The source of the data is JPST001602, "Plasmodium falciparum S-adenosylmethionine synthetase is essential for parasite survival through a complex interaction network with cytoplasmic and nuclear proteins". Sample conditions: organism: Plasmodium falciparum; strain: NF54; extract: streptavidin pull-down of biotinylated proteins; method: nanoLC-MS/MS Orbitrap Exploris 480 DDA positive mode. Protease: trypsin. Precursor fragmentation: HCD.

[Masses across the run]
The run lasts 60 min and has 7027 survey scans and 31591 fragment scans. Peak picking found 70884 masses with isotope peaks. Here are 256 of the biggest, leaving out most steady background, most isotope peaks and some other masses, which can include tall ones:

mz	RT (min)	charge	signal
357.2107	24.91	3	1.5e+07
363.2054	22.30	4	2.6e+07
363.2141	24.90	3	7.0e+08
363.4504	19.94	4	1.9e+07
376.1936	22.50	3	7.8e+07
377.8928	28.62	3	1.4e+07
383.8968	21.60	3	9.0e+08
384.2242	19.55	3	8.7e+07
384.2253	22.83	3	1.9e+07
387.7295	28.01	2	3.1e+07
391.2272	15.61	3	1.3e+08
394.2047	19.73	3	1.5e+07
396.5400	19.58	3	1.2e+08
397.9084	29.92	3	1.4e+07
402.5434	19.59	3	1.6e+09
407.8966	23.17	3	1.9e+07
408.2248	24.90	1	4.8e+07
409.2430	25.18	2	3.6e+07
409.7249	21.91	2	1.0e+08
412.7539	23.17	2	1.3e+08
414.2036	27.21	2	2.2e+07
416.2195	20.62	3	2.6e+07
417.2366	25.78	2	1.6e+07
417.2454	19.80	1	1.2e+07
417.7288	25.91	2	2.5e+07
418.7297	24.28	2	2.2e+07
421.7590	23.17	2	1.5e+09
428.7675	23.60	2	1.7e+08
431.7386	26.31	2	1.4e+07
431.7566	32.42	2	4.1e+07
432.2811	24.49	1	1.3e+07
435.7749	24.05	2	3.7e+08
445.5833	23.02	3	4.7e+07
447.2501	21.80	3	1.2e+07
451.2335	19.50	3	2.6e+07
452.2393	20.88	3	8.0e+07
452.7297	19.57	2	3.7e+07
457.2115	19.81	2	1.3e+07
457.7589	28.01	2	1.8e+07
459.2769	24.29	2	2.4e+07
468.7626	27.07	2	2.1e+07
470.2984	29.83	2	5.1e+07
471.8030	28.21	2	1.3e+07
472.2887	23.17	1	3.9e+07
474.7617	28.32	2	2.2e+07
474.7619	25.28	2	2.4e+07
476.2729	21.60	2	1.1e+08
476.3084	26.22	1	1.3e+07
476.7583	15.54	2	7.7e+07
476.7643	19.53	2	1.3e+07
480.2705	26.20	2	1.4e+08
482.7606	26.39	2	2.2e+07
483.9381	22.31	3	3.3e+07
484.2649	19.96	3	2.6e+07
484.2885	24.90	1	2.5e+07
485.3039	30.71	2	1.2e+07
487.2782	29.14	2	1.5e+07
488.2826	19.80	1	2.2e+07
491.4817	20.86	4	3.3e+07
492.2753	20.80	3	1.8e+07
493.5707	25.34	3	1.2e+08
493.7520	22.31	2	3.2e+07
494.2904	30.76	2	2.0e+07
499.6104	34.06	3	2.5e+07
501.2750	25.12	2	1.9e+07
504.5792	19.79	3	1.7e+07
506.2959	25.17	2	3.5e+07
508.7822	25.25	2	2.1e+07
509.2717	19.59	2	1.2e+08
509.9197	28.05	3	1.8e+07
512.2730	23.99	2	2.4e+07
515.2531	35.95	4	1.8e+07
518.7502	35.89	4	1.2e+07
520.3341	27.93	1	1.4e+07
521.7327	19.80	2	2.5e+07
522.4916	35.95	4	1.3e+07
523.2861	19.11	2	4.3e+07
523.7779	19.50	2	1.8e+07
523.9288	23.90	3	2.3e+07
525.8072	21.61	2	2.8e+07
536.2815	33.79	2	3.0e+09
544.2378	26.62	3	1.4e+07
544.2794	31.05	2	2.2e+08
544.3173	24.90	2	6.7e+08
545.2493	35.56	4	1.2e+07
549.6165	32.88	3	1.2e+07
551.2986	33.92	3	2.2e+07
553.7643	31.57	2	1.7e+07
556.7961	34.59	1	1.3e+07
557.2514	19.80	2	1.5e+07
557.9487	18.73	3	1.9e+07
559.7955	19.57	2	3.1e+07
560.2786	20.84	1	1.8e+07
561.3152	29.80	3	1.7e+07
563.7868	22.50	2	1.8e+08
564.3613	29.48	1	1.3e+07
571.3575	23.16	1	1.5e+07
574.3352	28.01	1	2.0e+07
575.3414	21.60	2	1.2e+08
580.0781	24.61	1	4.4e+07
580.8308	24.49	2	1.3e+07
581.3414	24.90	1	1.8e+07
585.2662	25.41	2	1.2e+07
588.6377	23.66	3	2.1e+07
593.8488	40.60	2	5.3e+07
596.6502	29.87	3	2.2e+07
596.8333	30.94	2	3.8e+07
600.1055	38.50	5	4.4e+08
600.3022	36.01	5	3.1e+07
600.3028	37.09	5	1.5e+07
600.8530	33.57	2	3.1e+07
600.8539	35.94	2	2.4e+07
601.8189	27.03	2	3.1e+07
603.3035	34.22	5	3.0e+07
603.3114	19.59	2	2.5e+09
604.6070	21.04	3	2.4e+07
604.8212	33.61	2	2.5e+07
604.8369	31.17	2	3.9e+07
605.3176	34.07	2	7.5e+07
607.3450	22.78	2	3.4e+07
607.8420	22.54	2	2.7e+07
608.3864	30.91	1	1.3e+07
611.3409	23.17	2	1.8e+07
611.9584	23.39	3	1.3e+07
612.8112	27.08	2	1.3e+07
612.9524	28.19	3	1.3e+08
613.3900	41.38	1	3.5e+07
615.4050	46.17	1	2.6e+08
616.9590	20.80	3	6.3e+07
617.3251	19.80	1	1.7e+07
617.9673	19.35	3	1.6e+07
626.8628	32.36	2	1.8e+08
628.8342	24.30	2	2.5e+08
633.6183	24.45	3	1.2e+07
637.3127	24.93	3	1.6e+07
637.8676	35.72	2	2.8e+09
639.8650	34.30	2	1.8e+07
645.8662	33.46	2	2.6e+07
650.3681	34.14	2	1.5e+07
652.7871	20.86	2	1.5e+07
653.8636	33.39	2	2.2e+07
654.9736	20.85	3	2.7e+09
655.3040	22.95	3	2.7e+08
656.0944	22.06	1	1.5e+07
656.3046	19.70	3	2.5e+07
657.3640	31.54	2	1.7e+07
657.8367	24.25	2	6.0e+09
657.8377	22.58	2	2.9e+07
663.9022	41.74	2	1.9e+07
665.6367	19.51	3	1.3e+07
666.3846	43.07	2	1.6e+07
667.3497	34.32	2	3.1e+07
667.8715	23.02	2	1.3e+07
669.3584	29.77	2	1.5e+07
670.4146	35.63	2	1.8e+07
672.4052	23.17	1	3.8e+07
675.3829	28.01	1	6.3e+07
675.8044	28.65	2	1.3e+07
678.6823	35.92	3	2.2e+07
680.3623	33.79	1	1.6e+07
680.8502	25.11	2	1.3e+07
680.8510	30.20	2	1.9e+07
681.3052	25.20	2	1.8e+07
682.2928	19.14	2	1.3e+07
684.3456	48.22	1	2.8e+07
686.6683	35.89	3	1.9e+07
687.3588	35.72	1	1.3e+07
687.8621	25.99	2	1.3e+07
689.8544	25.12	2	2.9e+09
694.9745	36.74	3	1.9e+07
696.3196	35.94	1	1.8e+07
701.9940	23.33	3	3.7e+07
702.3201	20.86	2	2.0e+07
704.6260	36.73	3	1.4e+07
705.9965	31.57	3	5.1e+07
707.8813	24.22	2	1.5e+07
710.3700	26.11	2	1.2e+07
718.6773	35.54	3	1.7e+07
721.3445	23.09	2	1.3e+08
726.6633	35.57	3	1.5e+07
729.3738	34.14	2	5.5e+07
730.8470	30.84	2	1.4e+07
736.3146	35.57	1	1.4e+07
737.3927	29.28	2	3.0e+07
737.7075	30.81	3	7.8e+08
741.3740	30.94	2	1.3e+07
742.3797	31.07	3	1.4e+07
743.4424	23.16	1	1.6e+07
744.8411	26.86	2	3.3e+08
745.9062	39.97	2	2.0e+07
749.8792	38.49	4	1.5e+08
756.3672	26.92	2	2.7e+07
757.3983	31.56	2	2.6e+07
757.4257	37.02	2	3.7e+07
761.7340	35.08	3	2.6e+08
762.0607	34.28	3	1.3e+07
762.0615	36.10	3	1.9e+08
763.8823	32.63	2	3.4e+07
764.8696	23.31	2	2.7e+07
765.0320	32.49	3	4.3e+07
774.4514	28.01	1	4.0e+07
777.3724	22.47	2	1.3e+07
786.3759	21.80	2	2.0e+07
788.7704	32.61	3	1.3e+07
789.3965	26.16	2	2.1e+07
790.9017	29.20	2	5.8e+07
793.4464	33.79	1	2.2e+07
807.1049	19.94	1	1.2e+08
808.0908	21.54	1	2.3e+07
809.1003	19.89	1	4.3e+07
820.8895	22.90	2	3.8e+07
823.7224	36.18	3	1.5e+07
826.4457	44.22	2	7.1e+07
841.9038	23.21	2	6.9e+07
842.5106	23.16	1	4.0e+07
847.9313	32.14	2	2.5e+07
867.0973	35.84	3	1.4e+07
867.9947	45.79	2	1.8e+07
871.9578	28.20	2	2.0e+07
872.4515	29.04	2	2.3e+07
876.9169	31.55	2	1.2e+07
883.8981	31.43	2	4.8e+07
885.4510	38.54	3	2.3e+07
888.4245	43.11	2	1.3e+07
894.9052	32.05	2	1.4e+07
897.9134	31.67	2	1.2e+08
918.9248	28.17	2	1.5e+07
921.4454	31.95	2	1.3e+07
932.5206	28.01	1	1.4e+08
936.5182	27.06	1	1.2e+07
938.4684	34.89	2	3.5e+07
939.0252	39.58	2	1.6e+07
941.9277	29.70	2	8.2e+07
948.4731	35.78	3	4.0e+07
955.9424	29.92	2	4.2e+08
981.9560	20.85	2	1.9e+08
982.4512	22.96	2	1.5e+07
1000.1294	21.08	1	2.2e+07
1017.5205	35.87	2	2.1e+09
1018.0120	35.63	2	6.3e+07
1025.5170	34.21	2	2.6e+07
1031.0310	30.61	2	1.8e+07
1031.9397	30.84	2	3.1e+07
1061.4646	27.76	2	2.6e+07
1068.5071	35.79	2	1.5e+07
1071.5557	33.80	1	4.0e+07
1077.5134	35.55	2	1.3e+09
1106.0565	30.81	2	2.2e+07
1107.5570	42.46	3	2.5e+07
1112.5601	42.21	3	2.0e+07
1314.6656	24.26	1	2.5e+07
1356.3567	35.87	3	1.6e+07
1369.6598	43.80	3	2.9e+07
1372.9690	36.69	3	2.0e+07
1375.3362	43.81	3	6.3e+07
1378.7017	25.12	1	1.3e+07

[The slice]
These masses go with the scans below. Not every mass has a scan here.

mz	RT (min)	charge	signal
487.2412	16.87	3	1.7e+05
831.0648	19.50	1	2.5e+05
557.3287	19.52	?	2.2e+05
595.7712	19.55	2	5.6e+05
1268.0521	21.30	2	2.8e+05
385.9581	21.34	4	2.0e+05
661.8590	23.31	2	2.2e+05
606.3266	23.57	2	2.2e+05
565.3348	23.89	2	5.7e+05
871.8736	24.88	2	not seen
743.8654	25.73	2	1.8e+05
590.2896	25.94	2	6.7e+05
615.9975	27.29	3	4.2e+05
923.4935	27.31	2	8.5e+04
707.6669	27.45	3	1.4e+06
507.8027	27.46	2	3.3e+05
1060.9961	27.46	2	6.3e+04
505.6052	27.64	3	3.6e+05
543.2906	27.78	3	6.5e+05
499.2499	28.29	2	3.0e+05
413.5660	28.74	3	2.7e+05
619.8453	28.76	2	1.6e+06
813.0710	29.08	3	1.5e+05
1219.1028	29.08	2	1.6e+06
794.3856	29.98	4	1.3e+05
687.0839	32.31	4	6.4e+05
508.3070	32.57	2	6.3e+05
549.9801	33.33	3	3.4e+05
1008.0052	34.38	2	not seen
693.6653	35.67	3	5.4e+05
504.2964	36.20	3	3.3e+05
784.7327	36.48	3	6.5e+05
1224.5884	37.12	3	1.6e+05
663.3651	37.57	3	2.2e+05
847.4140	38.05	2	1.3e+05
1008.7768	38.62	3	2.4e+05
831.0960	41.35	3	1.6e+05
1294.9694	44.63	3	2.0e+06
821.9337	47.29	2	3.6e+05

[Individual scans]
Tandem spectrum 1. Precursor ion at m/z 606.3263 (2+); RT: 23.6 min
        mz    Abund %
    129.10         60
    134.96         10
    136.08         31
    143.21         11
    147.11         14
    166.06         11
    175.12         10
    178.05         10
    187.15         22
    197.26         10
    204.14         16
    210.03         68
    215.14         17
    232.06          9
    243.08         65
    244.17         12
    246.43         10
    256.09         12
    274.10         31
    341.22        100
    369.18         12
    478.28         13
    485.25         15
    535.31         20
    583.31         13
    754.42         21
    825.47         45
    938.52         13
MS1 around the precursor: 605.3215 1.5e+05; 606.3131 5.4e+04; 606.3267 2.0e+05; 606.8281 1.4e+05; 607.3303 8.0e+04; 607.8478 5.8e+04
Matched peaks: 129.10 is y1-H2O; 136.08 is Imm-Y; 147.11 is y1; 187.15 is internal-TL-CO; 215.14 is internal-TL; 244.17 is y2; 256.09 is b3-H2O; 274.10 is b3; 341.22 is y3; 369.18 is b4-H2O; 478.28 is y4; 485.25 is internal-ALYH; 754.42 is y6; 825.47 is y7
Proposed peptide: GDTLALYHPPK - very strong

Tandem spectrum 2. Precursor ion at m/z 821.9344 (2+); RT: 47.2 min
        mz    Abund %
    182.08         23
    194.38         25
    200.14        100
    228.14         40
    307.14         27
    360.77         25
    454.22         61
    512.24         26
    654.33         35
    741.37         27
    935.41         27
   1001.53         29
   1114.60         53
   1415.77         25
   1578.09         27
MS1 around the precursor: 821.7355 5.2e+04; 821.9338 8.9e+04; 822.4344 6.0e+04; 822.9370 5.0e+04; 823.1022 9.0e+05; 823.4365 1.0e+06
Matched peaks: 200.14 is a2; 228.14 is b2; 307.14 is y2; 454.22 is y3; 512.24 is b5-NH3; 654.33 is y5; 741.37 is y6; 1001.53 is y8; 1114.60 is y9
Proposed peptide: NLDSVLFLSSLFC[Carbamidomethyl]K - very strong

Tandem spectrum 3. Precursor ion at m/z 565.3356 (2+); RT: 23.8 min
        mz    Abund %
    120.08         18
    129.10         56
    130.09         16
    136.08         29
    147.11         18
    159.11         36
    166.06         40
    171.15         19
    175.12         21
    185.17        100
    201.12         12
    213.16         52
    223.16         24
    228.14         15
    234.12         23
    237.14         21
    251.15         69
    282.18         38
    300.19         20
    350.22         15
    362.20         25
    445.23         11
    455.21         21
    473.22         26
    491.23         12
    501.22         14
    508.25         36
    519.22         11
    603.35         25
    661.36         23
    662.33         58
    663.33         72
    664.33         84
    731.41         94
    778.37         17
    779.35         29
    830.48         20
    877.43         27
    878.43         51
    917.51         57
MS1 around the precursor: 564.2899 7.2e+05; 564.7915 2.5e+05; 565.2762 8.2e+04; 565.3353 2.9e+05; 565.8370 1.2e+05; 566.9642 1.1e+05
Matched peaks: 129.10 is y1-H2O; 130.09 is y1-NH3; 147.11 is y1; 185.17 is a2; 213.16 is b2; 228.14 is internal-VGA; 282.18 is b3-H2O; 300.19 is b3; 362.20 is y3; 603.35 is y6; 731.41 is y8; 830.48 is y9; 917.51 is y10
Proposed peptide: VLSVGAGAINTK - very strong

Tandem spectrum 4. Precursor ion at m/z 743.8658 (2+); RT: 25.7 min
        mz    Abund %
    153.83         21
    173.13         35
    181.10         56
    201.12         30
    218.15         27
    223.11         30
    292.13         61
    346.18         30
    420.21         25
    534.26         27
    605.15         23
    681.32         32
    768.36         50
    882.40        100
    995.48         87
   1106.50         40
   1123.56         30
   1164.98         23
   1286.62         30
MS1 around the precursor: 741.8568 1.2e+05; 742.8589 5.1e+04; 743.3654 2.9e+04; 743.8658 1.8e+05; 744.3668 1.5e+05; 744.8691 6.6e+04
Matched peaks: 173.13 is a2; 201.12 is b2; 218.15 is y2; 292.13 is internal-YQ; 346.18 is b3-H2O; 420.21 is y4; 534.26 is y5; 681.32 is y6; 768.36 is y7; 882.40 is y8; 995.48 is y9; 1106.50 is y10-NH3; 1286.62 is y11
Proposed peptide: LSYQINSFNSDAK - very strong

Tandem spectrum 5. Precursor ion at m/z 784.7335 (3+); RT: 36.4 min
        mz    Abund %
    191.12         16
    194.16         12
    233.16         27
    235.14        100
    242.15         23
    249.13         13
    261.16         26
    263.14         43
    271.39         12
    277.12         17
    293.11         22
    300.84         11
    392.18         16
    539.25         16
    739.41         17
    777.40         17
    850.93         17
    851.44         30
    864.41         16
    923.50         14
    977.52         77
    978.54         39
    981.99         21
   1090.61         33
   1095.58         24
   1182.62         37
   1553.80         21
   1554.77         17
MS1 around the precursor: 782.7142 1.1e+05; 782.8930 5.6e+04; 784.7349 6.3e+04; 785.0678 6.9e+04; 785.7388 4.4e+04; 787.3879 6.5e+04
Matched peaks: 233.16 is internal-FI-CO; 235.14 is a2; 249.13 is internal-EF-CO; 261.16 is internal-FI; 263.14 is b2; 277.12 is internal-EF; 293.11 is internal-YE; 392.18 is b3; 539.25 is b4; 777.40 is y15²⁺; 850.93 is y16²⁺; 851.44 is y16²⁺ isotope; 1090.61 is y11; 1553.80 is y15
Proposed peptide: VYEFIFGENYISSGGLEATKK - strong

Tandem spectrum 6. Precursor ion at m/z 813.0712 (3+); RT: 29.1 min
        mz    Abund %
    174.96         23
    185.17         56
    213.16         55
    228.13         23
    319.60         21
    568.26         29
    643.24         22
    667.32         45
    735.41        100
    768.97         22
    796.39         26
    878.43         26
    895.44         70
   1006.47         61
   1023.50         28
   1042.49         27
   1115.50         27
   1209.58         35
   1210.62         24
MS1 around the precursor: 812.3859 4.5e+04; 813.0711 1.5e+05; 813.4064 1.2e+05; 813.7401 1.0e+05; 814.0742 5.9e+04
Matched peaks: 185.17 is a2; 213.16 is b2; 228.13 is internal-VQ; 735.41 is y6; 895.44 is y7; 1006.47 is y8-NH3; 1023.50 is y8; 1115.50 is b10; 1209.58 is y10; 1210.62 is b11-H2O
Proposed peptide: VIIENESTNDISVQC[Carbamidomethyl]PTYNIK - strong

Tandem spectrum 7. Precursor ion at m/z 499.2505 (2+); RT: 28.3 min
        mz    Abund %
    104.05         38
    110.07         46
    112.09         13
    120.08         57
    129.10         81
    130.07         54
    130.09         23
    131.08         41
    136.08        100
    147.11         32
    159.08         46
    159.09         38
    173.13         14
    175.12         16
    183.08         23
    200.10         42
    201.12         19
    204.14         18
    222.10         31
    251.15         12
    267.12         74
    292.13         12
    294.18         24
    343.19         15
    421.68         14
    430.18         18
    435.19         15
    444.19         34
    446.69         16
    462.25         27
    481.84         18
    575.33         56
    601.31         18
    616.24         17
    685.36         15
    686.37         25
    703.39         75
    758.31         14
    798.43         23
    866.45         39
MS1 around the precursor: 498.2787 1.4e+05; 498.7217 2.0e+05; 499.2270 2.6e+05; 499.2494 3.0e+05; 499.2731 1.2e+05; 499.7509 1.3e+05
Matched peaks: 104.05 is Imm-M; 112.09 is Imm-R-NH3; 136.08 is Imm-Y; 159.09 is Imm-W; 175.12 is y1; 267.12 is a2; 343.19 is y5-H2O²⁺; 462.25 is y3; 575.33 is y4; 703.39 is y5; 866.45 is y6
Proposed peptide: MYQLWTR - very strong

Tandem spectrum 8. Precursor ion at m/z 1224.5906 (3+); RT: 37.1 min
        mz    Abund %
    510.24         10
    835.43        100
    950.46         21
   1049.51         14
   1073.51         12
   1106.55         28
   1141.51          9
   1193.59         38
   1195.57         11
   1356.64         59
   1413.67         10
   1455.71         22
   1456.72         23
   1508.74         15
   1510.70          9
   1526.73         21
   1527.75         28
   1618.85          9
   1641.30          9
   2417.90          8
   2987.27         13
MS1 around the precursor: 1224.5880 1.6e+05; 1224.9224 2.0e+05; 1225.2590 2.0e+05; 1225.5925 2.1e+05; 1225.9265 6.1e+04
Matched peaks: 835.43 is y7; 950.46 is y8; 1049.51 is y9; 1073.51 is y20²⁺; 1106.55 is y10; 1141.51 is b10; 1193.59 is y11; 1356.64 is y12; 1413.67 is b13; 1455.71 is y13; 1456.72 is y13 isotope; 1508.74 is y29²⁺; 1526.73 is b14
Proposed peptide: IYDTYGEEGLKGSIPTGGNTYVYSGVDPSELFSR - strong

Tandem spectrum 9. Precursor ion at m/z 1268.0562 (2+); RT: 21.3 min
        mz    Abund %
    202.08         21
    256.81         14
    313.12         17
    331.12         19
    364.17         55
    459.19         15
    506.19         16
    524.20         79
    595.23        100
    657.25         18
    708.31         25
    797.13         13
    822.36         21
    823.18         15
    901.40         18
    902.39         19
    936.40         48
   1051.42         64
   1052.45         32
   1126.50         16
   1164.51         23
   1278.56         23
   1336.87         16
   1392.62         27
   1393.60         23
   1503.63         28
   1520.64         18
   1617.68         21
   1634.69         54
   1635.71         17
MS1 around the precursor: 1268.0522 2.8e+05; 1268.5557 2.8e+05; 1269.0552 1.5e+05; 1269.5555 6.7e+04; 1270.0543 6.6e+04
Matched peaks: 202.08 is b2; 313.12 is b3-H2O; 331.12 is b3; 364.17 is y3; 459.19 is b4; 506.19 is y4-H2O; 524.20 is y4; 595.23 is y5; 657.25 is b6-NH3; 708.31 is y6; 822.36 is y7; 901.40 is b8; 936.40 is y8; 1051.42 is y9; 1126.50 is b10-NH3; 1164.51 is y10; 1278.56 is y11; 1392.62 is y12; 1503.63 is y13-NH3; 1520.64 is y13; 1617.68 is y14-NH3; 1634.69 is y14
Proposed peptide: NSEQNTNLNQNNIDNNLAC[Carbamidomethyl]C[Carbamidomethyl]GK - very strong

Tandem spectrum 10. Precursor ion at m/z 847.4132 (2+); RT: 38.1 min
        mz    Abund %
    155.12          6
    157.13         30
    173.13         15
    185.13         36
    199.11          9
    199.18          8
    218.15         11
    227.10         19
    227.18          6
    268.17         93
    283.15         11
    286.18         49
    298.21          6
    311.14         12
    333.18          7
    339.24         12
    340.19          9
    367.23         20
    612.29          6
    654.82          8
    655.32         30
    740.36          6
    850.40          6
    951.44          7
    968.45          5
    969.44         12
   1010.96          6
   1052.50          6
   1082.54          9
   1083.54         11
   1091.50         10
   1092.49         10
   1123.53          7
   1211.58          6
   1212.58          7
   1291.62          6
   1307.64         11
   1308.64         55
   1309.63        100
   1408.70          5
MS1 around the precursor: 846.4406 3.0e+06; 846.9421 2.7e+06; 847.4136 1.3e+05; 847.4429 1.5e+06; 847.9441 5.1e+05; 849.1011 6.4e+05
Matched peaks: 283.15 is a2; 311.14 is b2; 1052.50 is y9; 1123.53 is y10
Proposed peptide: YFFIADDDTFVNVK - weak

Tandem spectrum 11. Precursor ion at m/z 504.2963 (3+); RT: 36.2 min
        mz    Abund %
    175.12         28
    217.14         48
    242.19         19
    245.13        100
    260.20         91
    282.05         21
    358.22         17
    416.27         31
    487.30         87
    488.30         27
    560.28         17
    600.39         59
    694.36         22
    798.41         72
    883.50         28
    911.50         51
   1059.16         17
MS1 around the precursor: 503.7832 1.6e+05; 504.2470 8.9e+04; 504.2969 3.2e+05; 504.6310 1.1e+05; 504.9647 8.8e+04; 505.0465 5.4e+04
Matched peaks: 175.12 is y1; 416.27 is y3; 487.30 is y4; 600.39 is y5; 798.41 is b8; 911.50 is b9
Proposed peptide: DLGRDLAGIIAIQR - strong

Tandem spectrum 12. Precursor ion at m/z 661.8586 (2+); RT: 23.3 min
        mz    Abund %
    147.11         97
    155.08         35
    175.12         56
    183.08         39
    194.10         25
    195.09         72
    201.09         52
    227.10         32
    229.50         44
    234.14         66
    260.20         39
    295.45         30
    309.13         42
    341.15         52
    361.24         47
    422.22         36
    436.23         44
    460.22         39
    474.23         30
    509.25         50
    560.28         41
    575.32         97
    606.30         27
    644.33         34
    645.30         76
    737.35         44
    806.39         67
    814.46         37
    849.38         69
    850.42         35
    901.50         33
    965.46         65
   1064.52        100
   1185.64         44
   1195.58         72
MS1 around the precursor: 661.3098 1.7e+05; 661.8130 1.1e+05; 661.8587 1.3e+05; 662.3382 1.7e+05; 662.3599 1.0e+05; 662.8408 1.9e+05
Matched peaks: 147.11 is y1; 195.09 is b2; 260.20 is y2; 309.13 is b3; 341.15 is internal-PQD; 361.24 is y3; 422.22 is b4; 509.25 is b5; 606.30 is b6; 814.46 is y7; 849.38 is b8; 901.50 is y8; 1185.64 is y11
Proposed peptide: HGNISPQDITLK - very strong

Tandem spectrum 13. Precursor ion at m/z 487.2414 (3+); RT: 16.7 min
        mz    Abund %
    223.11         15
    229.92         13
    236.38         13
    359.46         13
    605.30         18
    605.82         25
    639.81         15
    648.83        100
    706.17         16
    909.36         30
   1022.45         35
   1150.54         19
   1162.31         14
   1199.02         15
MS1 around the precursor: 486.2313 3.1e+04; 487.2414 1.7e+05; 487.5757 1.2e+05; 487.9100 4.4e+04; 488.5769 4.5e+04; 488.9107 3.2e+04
Matched peaks: 639.81 is y10-H2O²⁺; 648.83 is y10²⁺; 909.36 is b7; 1022.45 is b8; 1150.54 is b9
Proposed peptide: YFHEAC[Carbamidomethyl]TLKYK - weak

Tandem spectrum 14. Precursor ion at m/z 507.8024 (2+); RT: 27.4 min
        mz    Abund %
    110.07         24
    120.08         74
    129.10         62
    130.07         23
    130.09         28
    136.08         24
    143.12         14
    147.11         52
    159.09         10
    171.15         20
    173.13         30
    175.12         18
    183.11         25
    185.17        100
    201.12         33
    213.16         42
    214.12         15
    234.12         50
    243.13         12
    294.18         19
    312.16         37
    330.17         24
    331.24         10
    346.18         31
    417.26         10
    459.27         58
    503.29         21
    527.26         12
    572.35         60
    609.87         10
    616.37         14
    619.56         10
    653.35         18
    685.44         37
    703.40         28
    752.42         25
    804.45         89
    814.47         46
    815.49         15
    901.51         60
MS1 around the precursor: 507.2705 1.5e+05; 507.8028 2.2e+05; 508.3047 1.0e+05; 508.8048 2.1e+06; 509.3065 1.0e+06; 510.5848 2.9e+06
Matched peaks: 173.13 is a2; 175.12 is y1; 183.11 is b2-H2O; 201.12 is b2; 312.16 is b3-H2O; 330.17 is b3; 346.18 is y3; 459.27 is y4; 572.35 is y5; 685.44 is y6; 814.47 is y7; 901.51 is y8
Proposed peptide: ISELLIGNR - very strong

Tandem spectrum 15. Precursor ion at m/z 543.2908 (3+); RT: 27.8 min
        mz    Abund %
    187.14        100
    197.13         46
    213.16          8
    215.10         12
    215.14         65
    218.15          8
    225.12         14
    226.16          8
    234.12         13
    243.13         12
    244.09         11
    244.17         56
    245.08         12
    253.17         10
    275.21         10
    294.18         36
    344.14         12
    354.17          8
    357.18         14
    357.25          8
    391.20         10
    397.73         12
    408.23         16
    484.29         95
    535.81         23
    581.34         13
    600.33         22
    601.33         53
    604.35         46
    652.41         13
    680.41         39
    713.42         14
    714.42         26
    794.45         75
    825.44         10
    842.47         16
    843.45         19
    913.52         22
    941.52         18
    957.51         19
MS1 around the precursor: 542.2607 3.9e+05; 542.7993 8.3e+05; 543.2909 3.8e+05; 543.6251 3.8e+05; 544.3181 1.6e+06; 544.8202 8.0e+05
Matched peaks: 187.14 is a2; 197.13 is b2-H2O; 215.14 is b2; 275.21 is y2; 344.14 is internal-VDE; 357.18 is internal-ELN; 601.33 is y5; 714.42 is y6; 825.44 is y7-H2O; 843.45 is y7; 957.51 is y8
Proposed peptide: TIVDELNELPNDKK - strong

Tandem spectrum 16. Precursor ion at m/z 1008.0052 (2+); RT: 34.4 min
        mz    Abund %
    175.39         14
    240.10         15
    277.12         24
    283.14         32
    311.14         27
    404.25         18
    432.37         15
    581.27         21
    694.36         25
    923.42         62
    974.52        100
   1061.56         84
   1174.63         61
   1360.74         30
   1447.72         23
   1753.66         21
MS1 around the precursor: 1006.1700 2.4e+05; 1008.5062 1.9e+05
Matched peaks: 277.12 is internal-FE; 283.14 is a2; 311.14 is b2; 404.25 is y4; 974.52 is y10; 1061.56 is y11; 1174.63 is y12; 1360.74 is y14
Proposed peptide: YFEQSSVLSPLSSADSLGK - strong

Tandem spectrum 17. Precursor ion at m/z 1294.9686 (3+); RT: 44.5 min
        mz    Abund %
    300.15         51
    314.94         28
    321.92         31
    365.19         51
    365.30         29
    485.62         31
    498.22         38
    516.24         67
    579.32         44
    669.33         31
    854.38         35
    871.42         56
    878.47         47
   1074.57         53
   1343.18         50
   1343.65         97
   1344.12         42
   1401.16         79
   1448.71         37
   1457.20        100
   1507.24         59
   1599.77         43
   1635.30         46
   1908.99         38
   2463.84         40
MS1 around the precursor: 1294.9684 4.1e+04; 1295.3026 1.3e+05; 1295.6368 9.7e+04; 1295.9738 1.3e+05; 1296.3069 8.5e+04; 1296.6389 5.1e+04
Matched peaks: 300.15 is b3; 365.19 is y3; 498.22 is b5-H2O; 516.24 is b5; 579.32 is y5; 854.38 is b9-NH3; 871.42 is b9; 878.47 is y8; 1074.57 is y10; 1448.71 is y28-NH3²⁺; 1457.20 is y28²⁺; 1908.99 is y19
Proposed peptide: AEVTDVANAVLDGTDC[Carbamidomethyl]VMLSGETAGGKFPVEAVTIMSK - weak

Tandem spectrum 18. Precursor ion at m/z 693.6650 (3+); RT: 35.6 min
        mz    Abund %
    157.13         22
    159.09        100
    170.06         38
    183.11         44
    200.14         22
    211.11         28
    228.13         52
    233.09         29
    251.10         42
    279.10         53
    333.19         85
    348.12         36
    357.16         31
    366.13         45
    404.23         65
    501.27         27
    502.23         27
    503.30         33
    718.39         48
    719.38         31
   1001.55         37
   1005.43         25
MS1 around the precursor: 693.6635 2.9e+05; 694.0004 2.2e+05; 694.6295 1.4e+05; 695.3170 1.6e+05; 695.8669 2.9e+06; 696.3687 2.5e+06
Matched peaks: no ion series assigned
Proposed peptide: unknown

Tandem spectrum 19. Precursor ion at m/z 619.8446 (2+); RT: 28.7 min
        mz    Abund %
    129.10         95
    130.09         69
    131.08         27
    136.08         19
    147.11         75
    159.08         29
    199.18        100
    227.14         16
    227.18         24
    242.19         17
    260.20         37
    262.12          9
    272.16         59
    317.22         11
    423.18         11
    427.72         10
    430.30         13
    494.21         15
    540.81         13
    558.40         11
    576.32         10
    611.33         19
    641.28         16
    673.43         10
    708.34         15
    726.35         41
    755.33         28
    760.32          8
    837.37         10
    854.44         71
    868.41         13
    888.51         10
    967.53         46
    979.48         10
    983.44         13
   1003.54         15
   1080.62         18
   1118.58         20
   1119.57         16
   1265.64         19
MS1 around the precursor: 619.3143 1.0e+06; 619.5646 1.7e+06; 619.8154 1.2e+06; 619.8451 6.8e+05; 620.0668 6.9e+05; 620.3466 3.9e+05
Matched peaks: 129.10 is y1-H2O; 130.09 is y1-NH3; 131.08 is a2; 136.08 is Imm-Y; 147.11 is y1; 159.08 is b2; 242.19 is y2-H2O; 260.20 is y2; 272.16 is b3; 317.22 is y3; 427.72 is y7²⁺; 540.81 is y9²⁺; 576.32 is y10²⁺; 611.33 is y5; 708.34 is y6-H2O; 726.35 is y6; 854.44 is y7; 967.53 is y8; 979.48 is b9; 1080.62 is y9
Proposed peptide: SALLKDYMGLK - very strong
Probable co-eluting peptide: ILNNGHAFNVEFDDSQDKAVLK (4+), giving 227.18 is b2; 430.30 is y4; 673.43 is y6; 888.51 is y8; 1003.54 is y9; 1265.64 is y11

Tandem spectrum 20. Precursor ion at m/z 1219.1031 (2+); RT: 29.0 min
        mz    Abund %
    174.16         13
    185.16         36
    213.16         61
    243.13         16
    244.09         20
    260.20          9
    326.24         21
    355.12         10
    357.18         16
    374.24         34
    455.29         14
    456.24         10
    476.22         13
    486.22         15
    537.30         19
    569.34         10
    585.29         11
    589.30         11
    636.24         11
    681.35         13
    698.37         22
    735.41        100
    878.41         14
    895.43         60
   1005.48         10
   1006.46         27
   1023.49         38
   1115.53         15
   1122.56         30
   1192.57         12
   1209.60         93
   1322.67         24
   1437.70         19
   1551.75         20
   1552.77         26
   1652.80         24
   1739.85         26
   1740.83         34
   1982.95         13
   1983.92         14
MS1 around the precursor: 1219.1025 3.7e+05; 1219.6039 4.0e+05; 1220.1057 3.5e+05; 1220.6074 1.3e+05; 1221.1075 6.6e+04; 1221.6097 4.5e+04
The same neutral mass as scan 6, at another charge and at about the same time. The peaks in common include that scan's b2, b10, y6, y7, y8 and y10.
Matched peaks: 185.16 is a2; 213.16 is b2; 243.13 is internal-IE; 244.09 is internal-EN; 260.20 is y2; 326.24 is b3; 357.18 is internal-IEN; 374.24 is y3; 455.29 is b4; 476.22 is internal-PTYN; 486.22 is internal-IENE; 537.30 is y4; 569.34 is b5; 589.30 is internal-PTYNI; 681.35 is b6-NH3; 698.37 is b6; 735.41 is y6; 878.41 is y7-NH3; 895.43 is y7; 1005.48 is y8-H2O; 1006.46 is y8-NH3; 1023.49 is y8; 1115.53 is b10; 1122.56 is y9; 1192.57 is y10-NH3; 1209.60 is y10; 1322.67 is y11; 1437.70 is y12; 1551.75 is y13; 1552.77 is y13 isotope; 1652.80 is y14; 1739.85 is y15
Proposed peptide: VIIENESTNDISVQC[Carbamidomethyl]PTYNIK - very strong

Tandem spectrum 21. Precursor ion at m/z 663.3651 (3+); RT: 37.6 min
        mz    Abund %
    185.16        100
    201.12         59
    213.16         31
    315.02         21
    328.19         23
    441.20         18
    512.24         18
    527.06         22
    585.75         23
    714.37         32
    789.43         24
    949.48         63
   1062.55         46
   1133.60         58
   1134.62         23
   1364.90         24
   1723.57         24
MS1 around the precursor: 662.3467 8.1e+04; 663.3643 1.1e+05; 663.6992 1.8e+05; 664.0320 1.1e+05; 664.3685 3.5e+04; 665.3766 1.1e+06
Matched peaks: 185.16 is a2; 213.16 is b2; 328.19 is b3; 789.43 is y7; 949.48 is y8; 1062.55 is y9; 1133.60 is y10
Proposed peptide: VLDIETALALC[Carbamidomethyl]DATLNKK - strong

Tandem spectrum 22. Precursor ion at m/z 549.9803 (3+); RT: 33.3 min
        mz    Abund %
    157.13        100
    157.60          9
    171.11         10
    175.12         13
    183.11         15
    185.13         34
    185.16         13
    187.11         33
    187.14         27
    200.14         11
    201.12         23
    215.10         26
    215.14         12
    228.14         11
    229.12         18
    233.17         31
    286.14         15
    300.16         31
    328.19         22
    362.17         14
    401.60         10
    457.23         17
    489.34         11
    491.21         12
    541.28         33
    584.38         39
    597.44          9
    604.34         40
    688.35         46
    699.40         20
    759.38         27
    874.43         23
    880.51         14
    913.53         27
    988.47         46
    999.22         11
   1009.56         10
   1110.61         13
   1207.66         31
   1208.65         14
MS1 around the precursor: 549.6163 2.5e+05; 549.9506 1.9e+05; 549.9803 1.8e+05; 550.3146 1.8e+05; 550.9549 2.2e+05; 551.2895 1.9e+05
Matched peaks: 201.12 is a2; 229.12 is b2; 328.19 is b3; 489.34 is y4; 604.34 is y10²⁺; 880.51 is y7; 1009.56 is y8; 1110.61 is y9; 1207.66 is y10
Proposed peptide: IDVIPTEYIDTIKK - very strong
Probable co-eluting peptide: LADVFINDAFGTAHR (3+), giving 175.12 is y1; 185.13 is b2; 300.16 is b3; 541.28 is y5; 688.35 is y6; 874.43 is y8; 988.47 is y9

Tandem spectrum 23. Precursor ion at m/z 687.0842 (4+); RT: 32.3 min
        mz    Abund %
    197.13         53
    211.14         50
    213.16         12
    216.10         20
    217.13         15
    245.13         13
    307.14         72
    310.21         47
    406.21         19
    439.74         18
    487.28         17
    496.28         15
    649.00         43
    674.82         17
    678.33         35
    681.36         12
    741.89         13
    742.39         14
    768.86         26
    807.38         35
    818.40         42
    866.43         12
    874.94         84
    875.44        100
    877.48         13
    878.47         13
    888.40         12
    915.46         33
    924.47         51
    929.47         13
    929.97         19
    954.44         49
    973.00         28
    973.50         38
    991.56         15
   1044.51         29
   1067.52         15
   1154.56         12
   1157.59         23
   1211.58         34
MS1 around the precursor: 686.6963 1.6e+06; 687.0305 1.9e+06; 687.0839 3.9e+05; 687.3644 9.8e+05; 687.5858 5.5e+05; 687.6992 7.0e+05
Matched peaks: 307.14 is b6-NH3²⁺; 741.89 is y12²⁺; 742.39 is y12²⁺ isotope; 877.48 is y7; 888.40 is b8; 929.47 is y15²⁺; 929.97 is y15²⁺ isotope
Proposed peptide: IGKESDEEPFMFSENKFLENQVK - weak
Probable co-eluting peptide: LPVLVTSHGSIFESNAVC[Carbamidomethyl]K (3+), giving 211.14 is b2; 310.21 is b3; 406.21 is y3; 678.33 is y6; 954.44 is y8; 991.56 is b10; 1067.52 is y9; 1211.58 is y11

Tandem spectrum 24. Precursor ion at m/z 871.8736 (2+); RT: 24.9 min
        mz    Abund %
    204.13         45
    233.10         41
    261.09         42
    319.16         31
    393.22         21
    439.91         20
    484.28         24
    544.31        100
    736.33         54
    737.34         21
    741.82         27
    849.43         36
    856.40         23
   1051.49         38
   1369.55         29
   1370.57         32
Matched peaks: 204.13 is y2; 233.10 is a2; 261.09 is b2; 319.16 is y3; 736.33 is y7; 741.82 is y14²⁺; 849.43 is y8; 1051.49 is y10; 1369.55 is y13
Proposed peptide: EMLGTC[Carbamidomethyl]N[Deamidated]SIGC[Carbamidomethyl]TVDGK - strong

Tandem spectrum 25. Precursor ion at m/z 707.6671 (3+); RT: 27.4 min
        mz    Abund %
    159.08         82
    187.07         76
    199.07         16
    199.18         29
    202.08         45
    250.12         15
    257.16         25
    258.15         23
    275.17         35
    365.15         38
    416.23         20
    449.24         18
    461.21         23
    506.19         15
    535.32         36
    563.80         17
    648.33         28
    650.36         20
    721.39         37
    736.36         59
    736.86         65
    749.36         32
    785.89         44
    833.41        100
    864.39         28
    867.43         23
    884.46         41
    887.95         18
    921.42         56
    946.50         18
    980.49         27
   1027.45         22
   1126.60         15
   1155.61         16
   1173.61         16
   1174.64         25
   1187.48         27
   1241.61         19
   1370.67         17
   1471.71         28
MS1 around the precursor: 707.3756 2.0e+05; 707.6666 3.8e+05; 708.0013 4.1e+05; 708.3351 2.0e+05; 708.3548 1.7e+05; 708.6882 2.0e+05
Matched peaks: 159.08 is a2; 187.07 is b2; 202.08 is internal-SN; 257.16 is y2-H2O; 258.15 is y2-NH3; 275.17 is y2; 365.15 is internal-SNY; 535.32 is y4; 563.80 is y9²⁺; 650.36 is y5; 721.39 is y6; 736.36 is y12²⁺; 736.86 is y12²⁺ isotope; 785.89 is y13²⁺; 867.43 is y14²⁺; 884.46 is y7; 1126.60 is y9; 1241.61 is y10; 1370.67 is y11; 1471.71 is y12
Proposed peptide: GESNYVTEDNKYADFLQK - very strong

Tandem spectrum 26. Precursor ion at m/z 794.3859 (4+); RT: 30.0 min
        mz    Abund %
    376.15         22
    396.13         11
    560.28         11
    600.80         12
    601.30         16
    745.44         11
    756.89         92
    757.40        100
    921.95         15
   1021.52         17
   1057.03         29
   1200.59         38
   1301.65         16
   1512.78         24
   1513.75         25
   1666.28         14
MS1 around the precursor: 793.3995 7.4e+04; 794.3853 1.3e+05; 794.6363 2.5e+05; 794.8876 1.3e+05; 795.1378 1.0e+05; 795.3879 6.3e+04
Matched peaks: 376.15 is internal-PDY; 560.28 is internal-PDYLA; 600.80 is y9²⁺; 601.30 is y9²⁺ isotope; 756.89 is y12²⁺; 757.40 is y12²⁺ isotope; 1021.52 is y17²⁺; 1057.03 is y18²⁺; 1200.59 is y9; 1512.78 is y12
Proposed peptide: NTGTEAPDYLATVDVDPKSPQYC[Carbamidomethyl]QVIHR - weak

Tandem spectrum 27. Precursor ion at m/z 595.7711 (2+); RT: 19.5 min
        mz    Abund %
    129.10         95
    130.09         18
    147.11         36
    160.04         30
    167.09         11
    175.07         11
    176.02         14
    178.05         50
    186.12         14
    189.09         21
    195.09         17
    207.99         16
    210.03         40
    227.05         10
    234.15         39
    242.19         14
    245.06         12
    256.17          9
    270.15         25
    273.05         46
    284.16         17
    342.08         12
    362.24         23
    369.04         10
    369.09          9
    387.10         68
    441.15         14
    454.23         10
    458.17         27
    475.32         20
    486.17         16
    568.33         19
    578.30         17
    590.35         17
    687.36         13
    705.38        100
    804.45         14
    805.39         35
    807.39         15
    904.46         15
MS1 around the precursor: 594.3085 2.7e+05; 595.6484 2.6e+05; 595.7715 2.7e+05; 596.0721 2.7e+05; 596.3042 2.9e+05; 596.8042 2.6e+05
Matched peaks: 129.10 is y1-H2O; 130.09 is y1-NH3; 147.11 is y1; 234.15 is y2; 242.19 is internal-LK; 245.06 is a2; 273.05 is b2; 362.24 is y3; 369.09 is b3-H2O; 387.10 is b3; 458.17 is a4; 475.32 is y4; 486.17 is b4; 590.35 is y5; 687.36 is y6-H2O; 705.38 is y6; 804.45 is y7
Proposed peptide: C[Pyro-carbamidomethyl]ENVDDLKSK - moderate

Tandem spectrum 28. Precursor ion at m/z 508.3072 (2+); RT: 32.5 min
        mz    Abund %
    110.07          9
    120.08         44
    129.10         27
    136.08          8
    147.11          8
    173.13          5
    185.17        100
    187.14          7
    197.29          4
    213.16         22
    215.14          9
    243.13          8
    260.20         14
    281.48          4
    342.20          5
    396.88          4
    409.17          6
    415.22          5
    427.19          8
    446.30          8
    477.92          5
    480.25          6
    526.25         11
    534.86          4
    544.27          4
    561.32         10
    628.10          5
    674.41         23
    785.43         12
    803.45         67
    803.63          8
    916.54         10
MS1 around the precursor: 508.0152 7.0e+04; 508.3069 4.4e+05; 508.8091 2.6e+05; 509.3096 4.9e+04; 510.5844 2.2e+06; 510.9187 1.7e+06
Matched peaks: 129.10 is y1-H2O; 147.11 is y1; 185.17 is a2; 213.16 is b2; 215.14 is y4-NH3²⁺; 243.13 is internal-IE; 260.20 is y2; 342.20 is b3; 415.22 is internal-LDSV; 446.30 is y4; 561.32 is y5; 674.41 is y6; 803.45 is y7; 916.54 is y8
Proposed peptide: VIELDSVLK - very strong

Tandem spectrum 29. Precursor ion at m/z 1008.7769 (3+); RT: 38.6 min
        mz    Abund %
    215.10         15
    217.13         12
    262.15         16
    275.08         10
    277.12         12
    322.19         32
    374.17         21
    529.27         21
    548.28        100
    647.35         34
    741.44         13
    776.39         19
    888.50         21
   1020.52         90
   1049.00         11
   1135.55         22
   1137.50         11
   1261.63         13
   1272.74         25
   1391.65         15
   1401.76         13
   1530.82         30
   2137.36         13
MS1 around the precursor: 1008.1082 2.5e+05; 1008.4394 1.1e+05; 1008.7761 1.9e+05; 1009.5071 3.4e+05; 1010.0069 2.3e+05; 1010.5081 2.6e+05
Matched peaks: no ion series assigned
Proposed peptide: no confident match

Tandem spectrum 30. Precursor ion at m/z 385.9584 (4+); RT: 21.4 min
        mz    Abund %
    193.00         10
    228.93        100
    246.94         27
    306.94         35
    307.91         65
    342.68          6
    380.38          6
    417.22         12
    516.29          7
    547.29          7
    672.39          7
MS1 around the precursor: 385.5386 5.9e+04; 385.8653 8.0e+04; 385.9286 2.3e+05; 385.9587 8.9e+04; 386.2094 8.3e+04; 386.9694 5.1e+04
Matched peaks: 417.22 is y3; 516.29 is y4; 547.29 is y9²⁺
Proposed peptide: YRQIFSVMVNQR - strong

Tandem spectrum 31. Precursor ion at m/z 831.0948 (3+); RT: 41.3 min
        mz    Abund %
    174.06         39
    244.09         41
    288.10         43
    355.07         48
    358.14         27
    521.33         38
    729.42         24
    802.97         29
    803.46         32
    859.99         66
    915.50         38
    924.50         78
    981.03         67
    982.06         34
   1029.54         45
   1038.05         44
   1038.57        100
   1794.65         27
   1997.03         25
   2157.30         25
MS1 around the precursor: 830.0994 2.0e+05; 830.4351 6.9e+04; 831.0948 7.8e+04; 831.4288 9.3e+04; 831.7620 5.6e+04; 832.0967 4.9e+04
Matched peaks: 174.06 is b1; 244.09 is internal-NE; 288.10 is b2; 358.14 is internal-NEN; 521.33 is y8²⁺; 729.42 is y12²⁺; 802.97 is y13²⁺; 859.99 is y14²⁺; 915.50 is y15-H2O²⁺; 924.50 is y15²⁺; 981.03 is y16²⁺; 1029.54 is y17-NH3²⁺; 1038.05 is y17²⁺
Proposed peptide: [Acetyl]-MNENLENFSTIDLLNELKRR - strong

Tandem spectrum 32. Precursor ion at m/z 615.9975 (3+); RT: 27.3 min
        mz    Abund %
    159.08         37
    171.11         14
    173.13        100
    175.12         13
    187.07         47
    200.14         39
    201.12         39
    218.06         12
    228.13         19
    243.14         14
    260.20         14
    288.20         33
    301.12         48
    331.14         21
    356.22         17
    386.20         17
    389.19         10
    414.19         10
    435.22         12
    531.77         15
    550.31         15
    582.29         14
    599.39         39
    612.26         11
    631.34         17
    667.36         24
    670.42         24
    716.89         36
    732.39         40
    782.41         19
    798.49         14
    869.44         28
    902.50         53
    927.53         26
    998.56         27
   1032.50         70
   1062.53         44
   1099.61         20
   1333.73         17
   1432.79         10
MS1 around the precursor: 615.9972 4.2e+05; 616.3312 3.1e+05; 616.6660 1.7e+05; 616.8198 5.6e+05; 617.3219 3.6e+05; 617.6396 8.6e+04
Matched peaks: 159.08 is a2; 187.07 is b2; 301.12 is b3; 550.31 is y10²⁺; 582.29 is b6-H2O; 599.39 is y5; 667.36 is y12²⁺; 670.42 is y6; 716.89 is y13²⁺; 798.49 is y7; 927.53 is y8; 998.56 is y9; 1099.61 is y10; 1432.79 is y13
Proposed peptide: GENIVSFTAEQAPINKK - very strong
Probable co-eluting peptide: TVYSSIFSNSK (2+), giving 201.12 is b2; 435.22 is y4; 782.41 is y7; 869.44 is y8; 1032.50 is y9

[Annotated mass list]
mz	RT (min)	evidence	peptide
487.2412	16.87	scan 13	YFHEAC[Carbamidomethyl]TLKYK (uncertain)
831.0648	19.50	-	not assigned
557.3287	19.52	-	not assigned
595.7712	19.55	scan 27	C[Pyro-carbamidomethyl]ENVDDLKSK (uncertain)
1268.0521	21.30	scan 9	NSEQNTNLNQNNIDNNLAC[Carbamidomethyl]C[Carbamidomethyl]GK
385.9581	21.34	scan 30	YRQIFSVMVNQR
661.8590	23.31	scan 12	HGNISPQDITLK
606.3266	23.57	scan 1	GDTLALYHPPK
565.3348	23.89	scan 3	VLSVGAGAINTK
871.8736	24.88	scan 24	EMLGTC[Carbamidomethyl]N[Deamidated]SIGC[Carbamidomethyl]TVDGK
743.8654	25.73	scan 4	LSYQINSFNSDAK
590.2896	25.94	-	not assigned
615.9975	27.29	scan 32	GENIVSFTAEQAPINKK
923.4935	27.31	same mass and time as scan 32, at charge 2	GENIVSFTAEQAPINKK
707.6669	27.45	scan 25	GESNYVTEDNKYADFLQK
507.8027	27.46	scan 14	ISELLIGNR
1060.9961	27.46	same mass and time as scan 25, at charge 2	GESNYVTEDNKYADFLQK
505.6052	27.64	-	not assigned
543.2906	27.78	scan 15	TIVDELNELPNDKK
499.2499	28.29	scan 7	MYQLWTR
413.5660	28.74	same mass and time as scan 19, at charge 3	SALLKDYMGLK
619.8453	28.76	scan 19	SALLKDYMGLK
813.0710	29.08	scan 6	VIIENESTNDISVQC[Carbamidomethyl]PTYNIK
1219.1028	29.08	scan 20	VIIENESTNDISVQC[Carbamidomethyl]PTYNIK
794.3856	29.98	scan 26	NTGTEAPDYLATVDVDPKSPQYC[Carbamidomethyl]QVIHR (uncertain)
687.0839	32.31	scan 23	IGKESDEEPFMFSENKFLENQVK (uncertain)
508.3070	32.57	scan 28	VIELDSVLK
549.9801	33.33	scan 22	IDVIPTEYIDTIKK
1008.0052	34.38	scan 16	YFEQSSVLSPLSSADSLGK
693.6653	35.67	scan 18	not assigned
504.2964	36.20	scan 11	DLGRDLAGIIAIQR
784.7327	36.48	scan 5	VYEFIFGENYISSGGLEATKK
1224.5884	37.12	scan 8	IYDTYGEEGLKGSIPTGGNTYVYSGVDPSELFSR
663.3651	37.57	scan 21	VLDIETALALC[Carbamidomethyl]DATLNKK
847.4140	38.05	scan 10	YFFIADDDTFVNVK (uncertain)
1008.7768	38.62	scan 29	not assigned
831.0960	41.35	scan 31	[Acetyl]-MNENLENFSTIDLLNELKRR
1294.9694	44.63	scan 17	AEVTDVANAVLDGTDC[Carbamidomethyl]VMLSGETAGGKFPVEAVTIMSK (uncertain)
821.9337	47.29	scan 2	NLDSVLFLSSLFC[Carbamidomethyl]K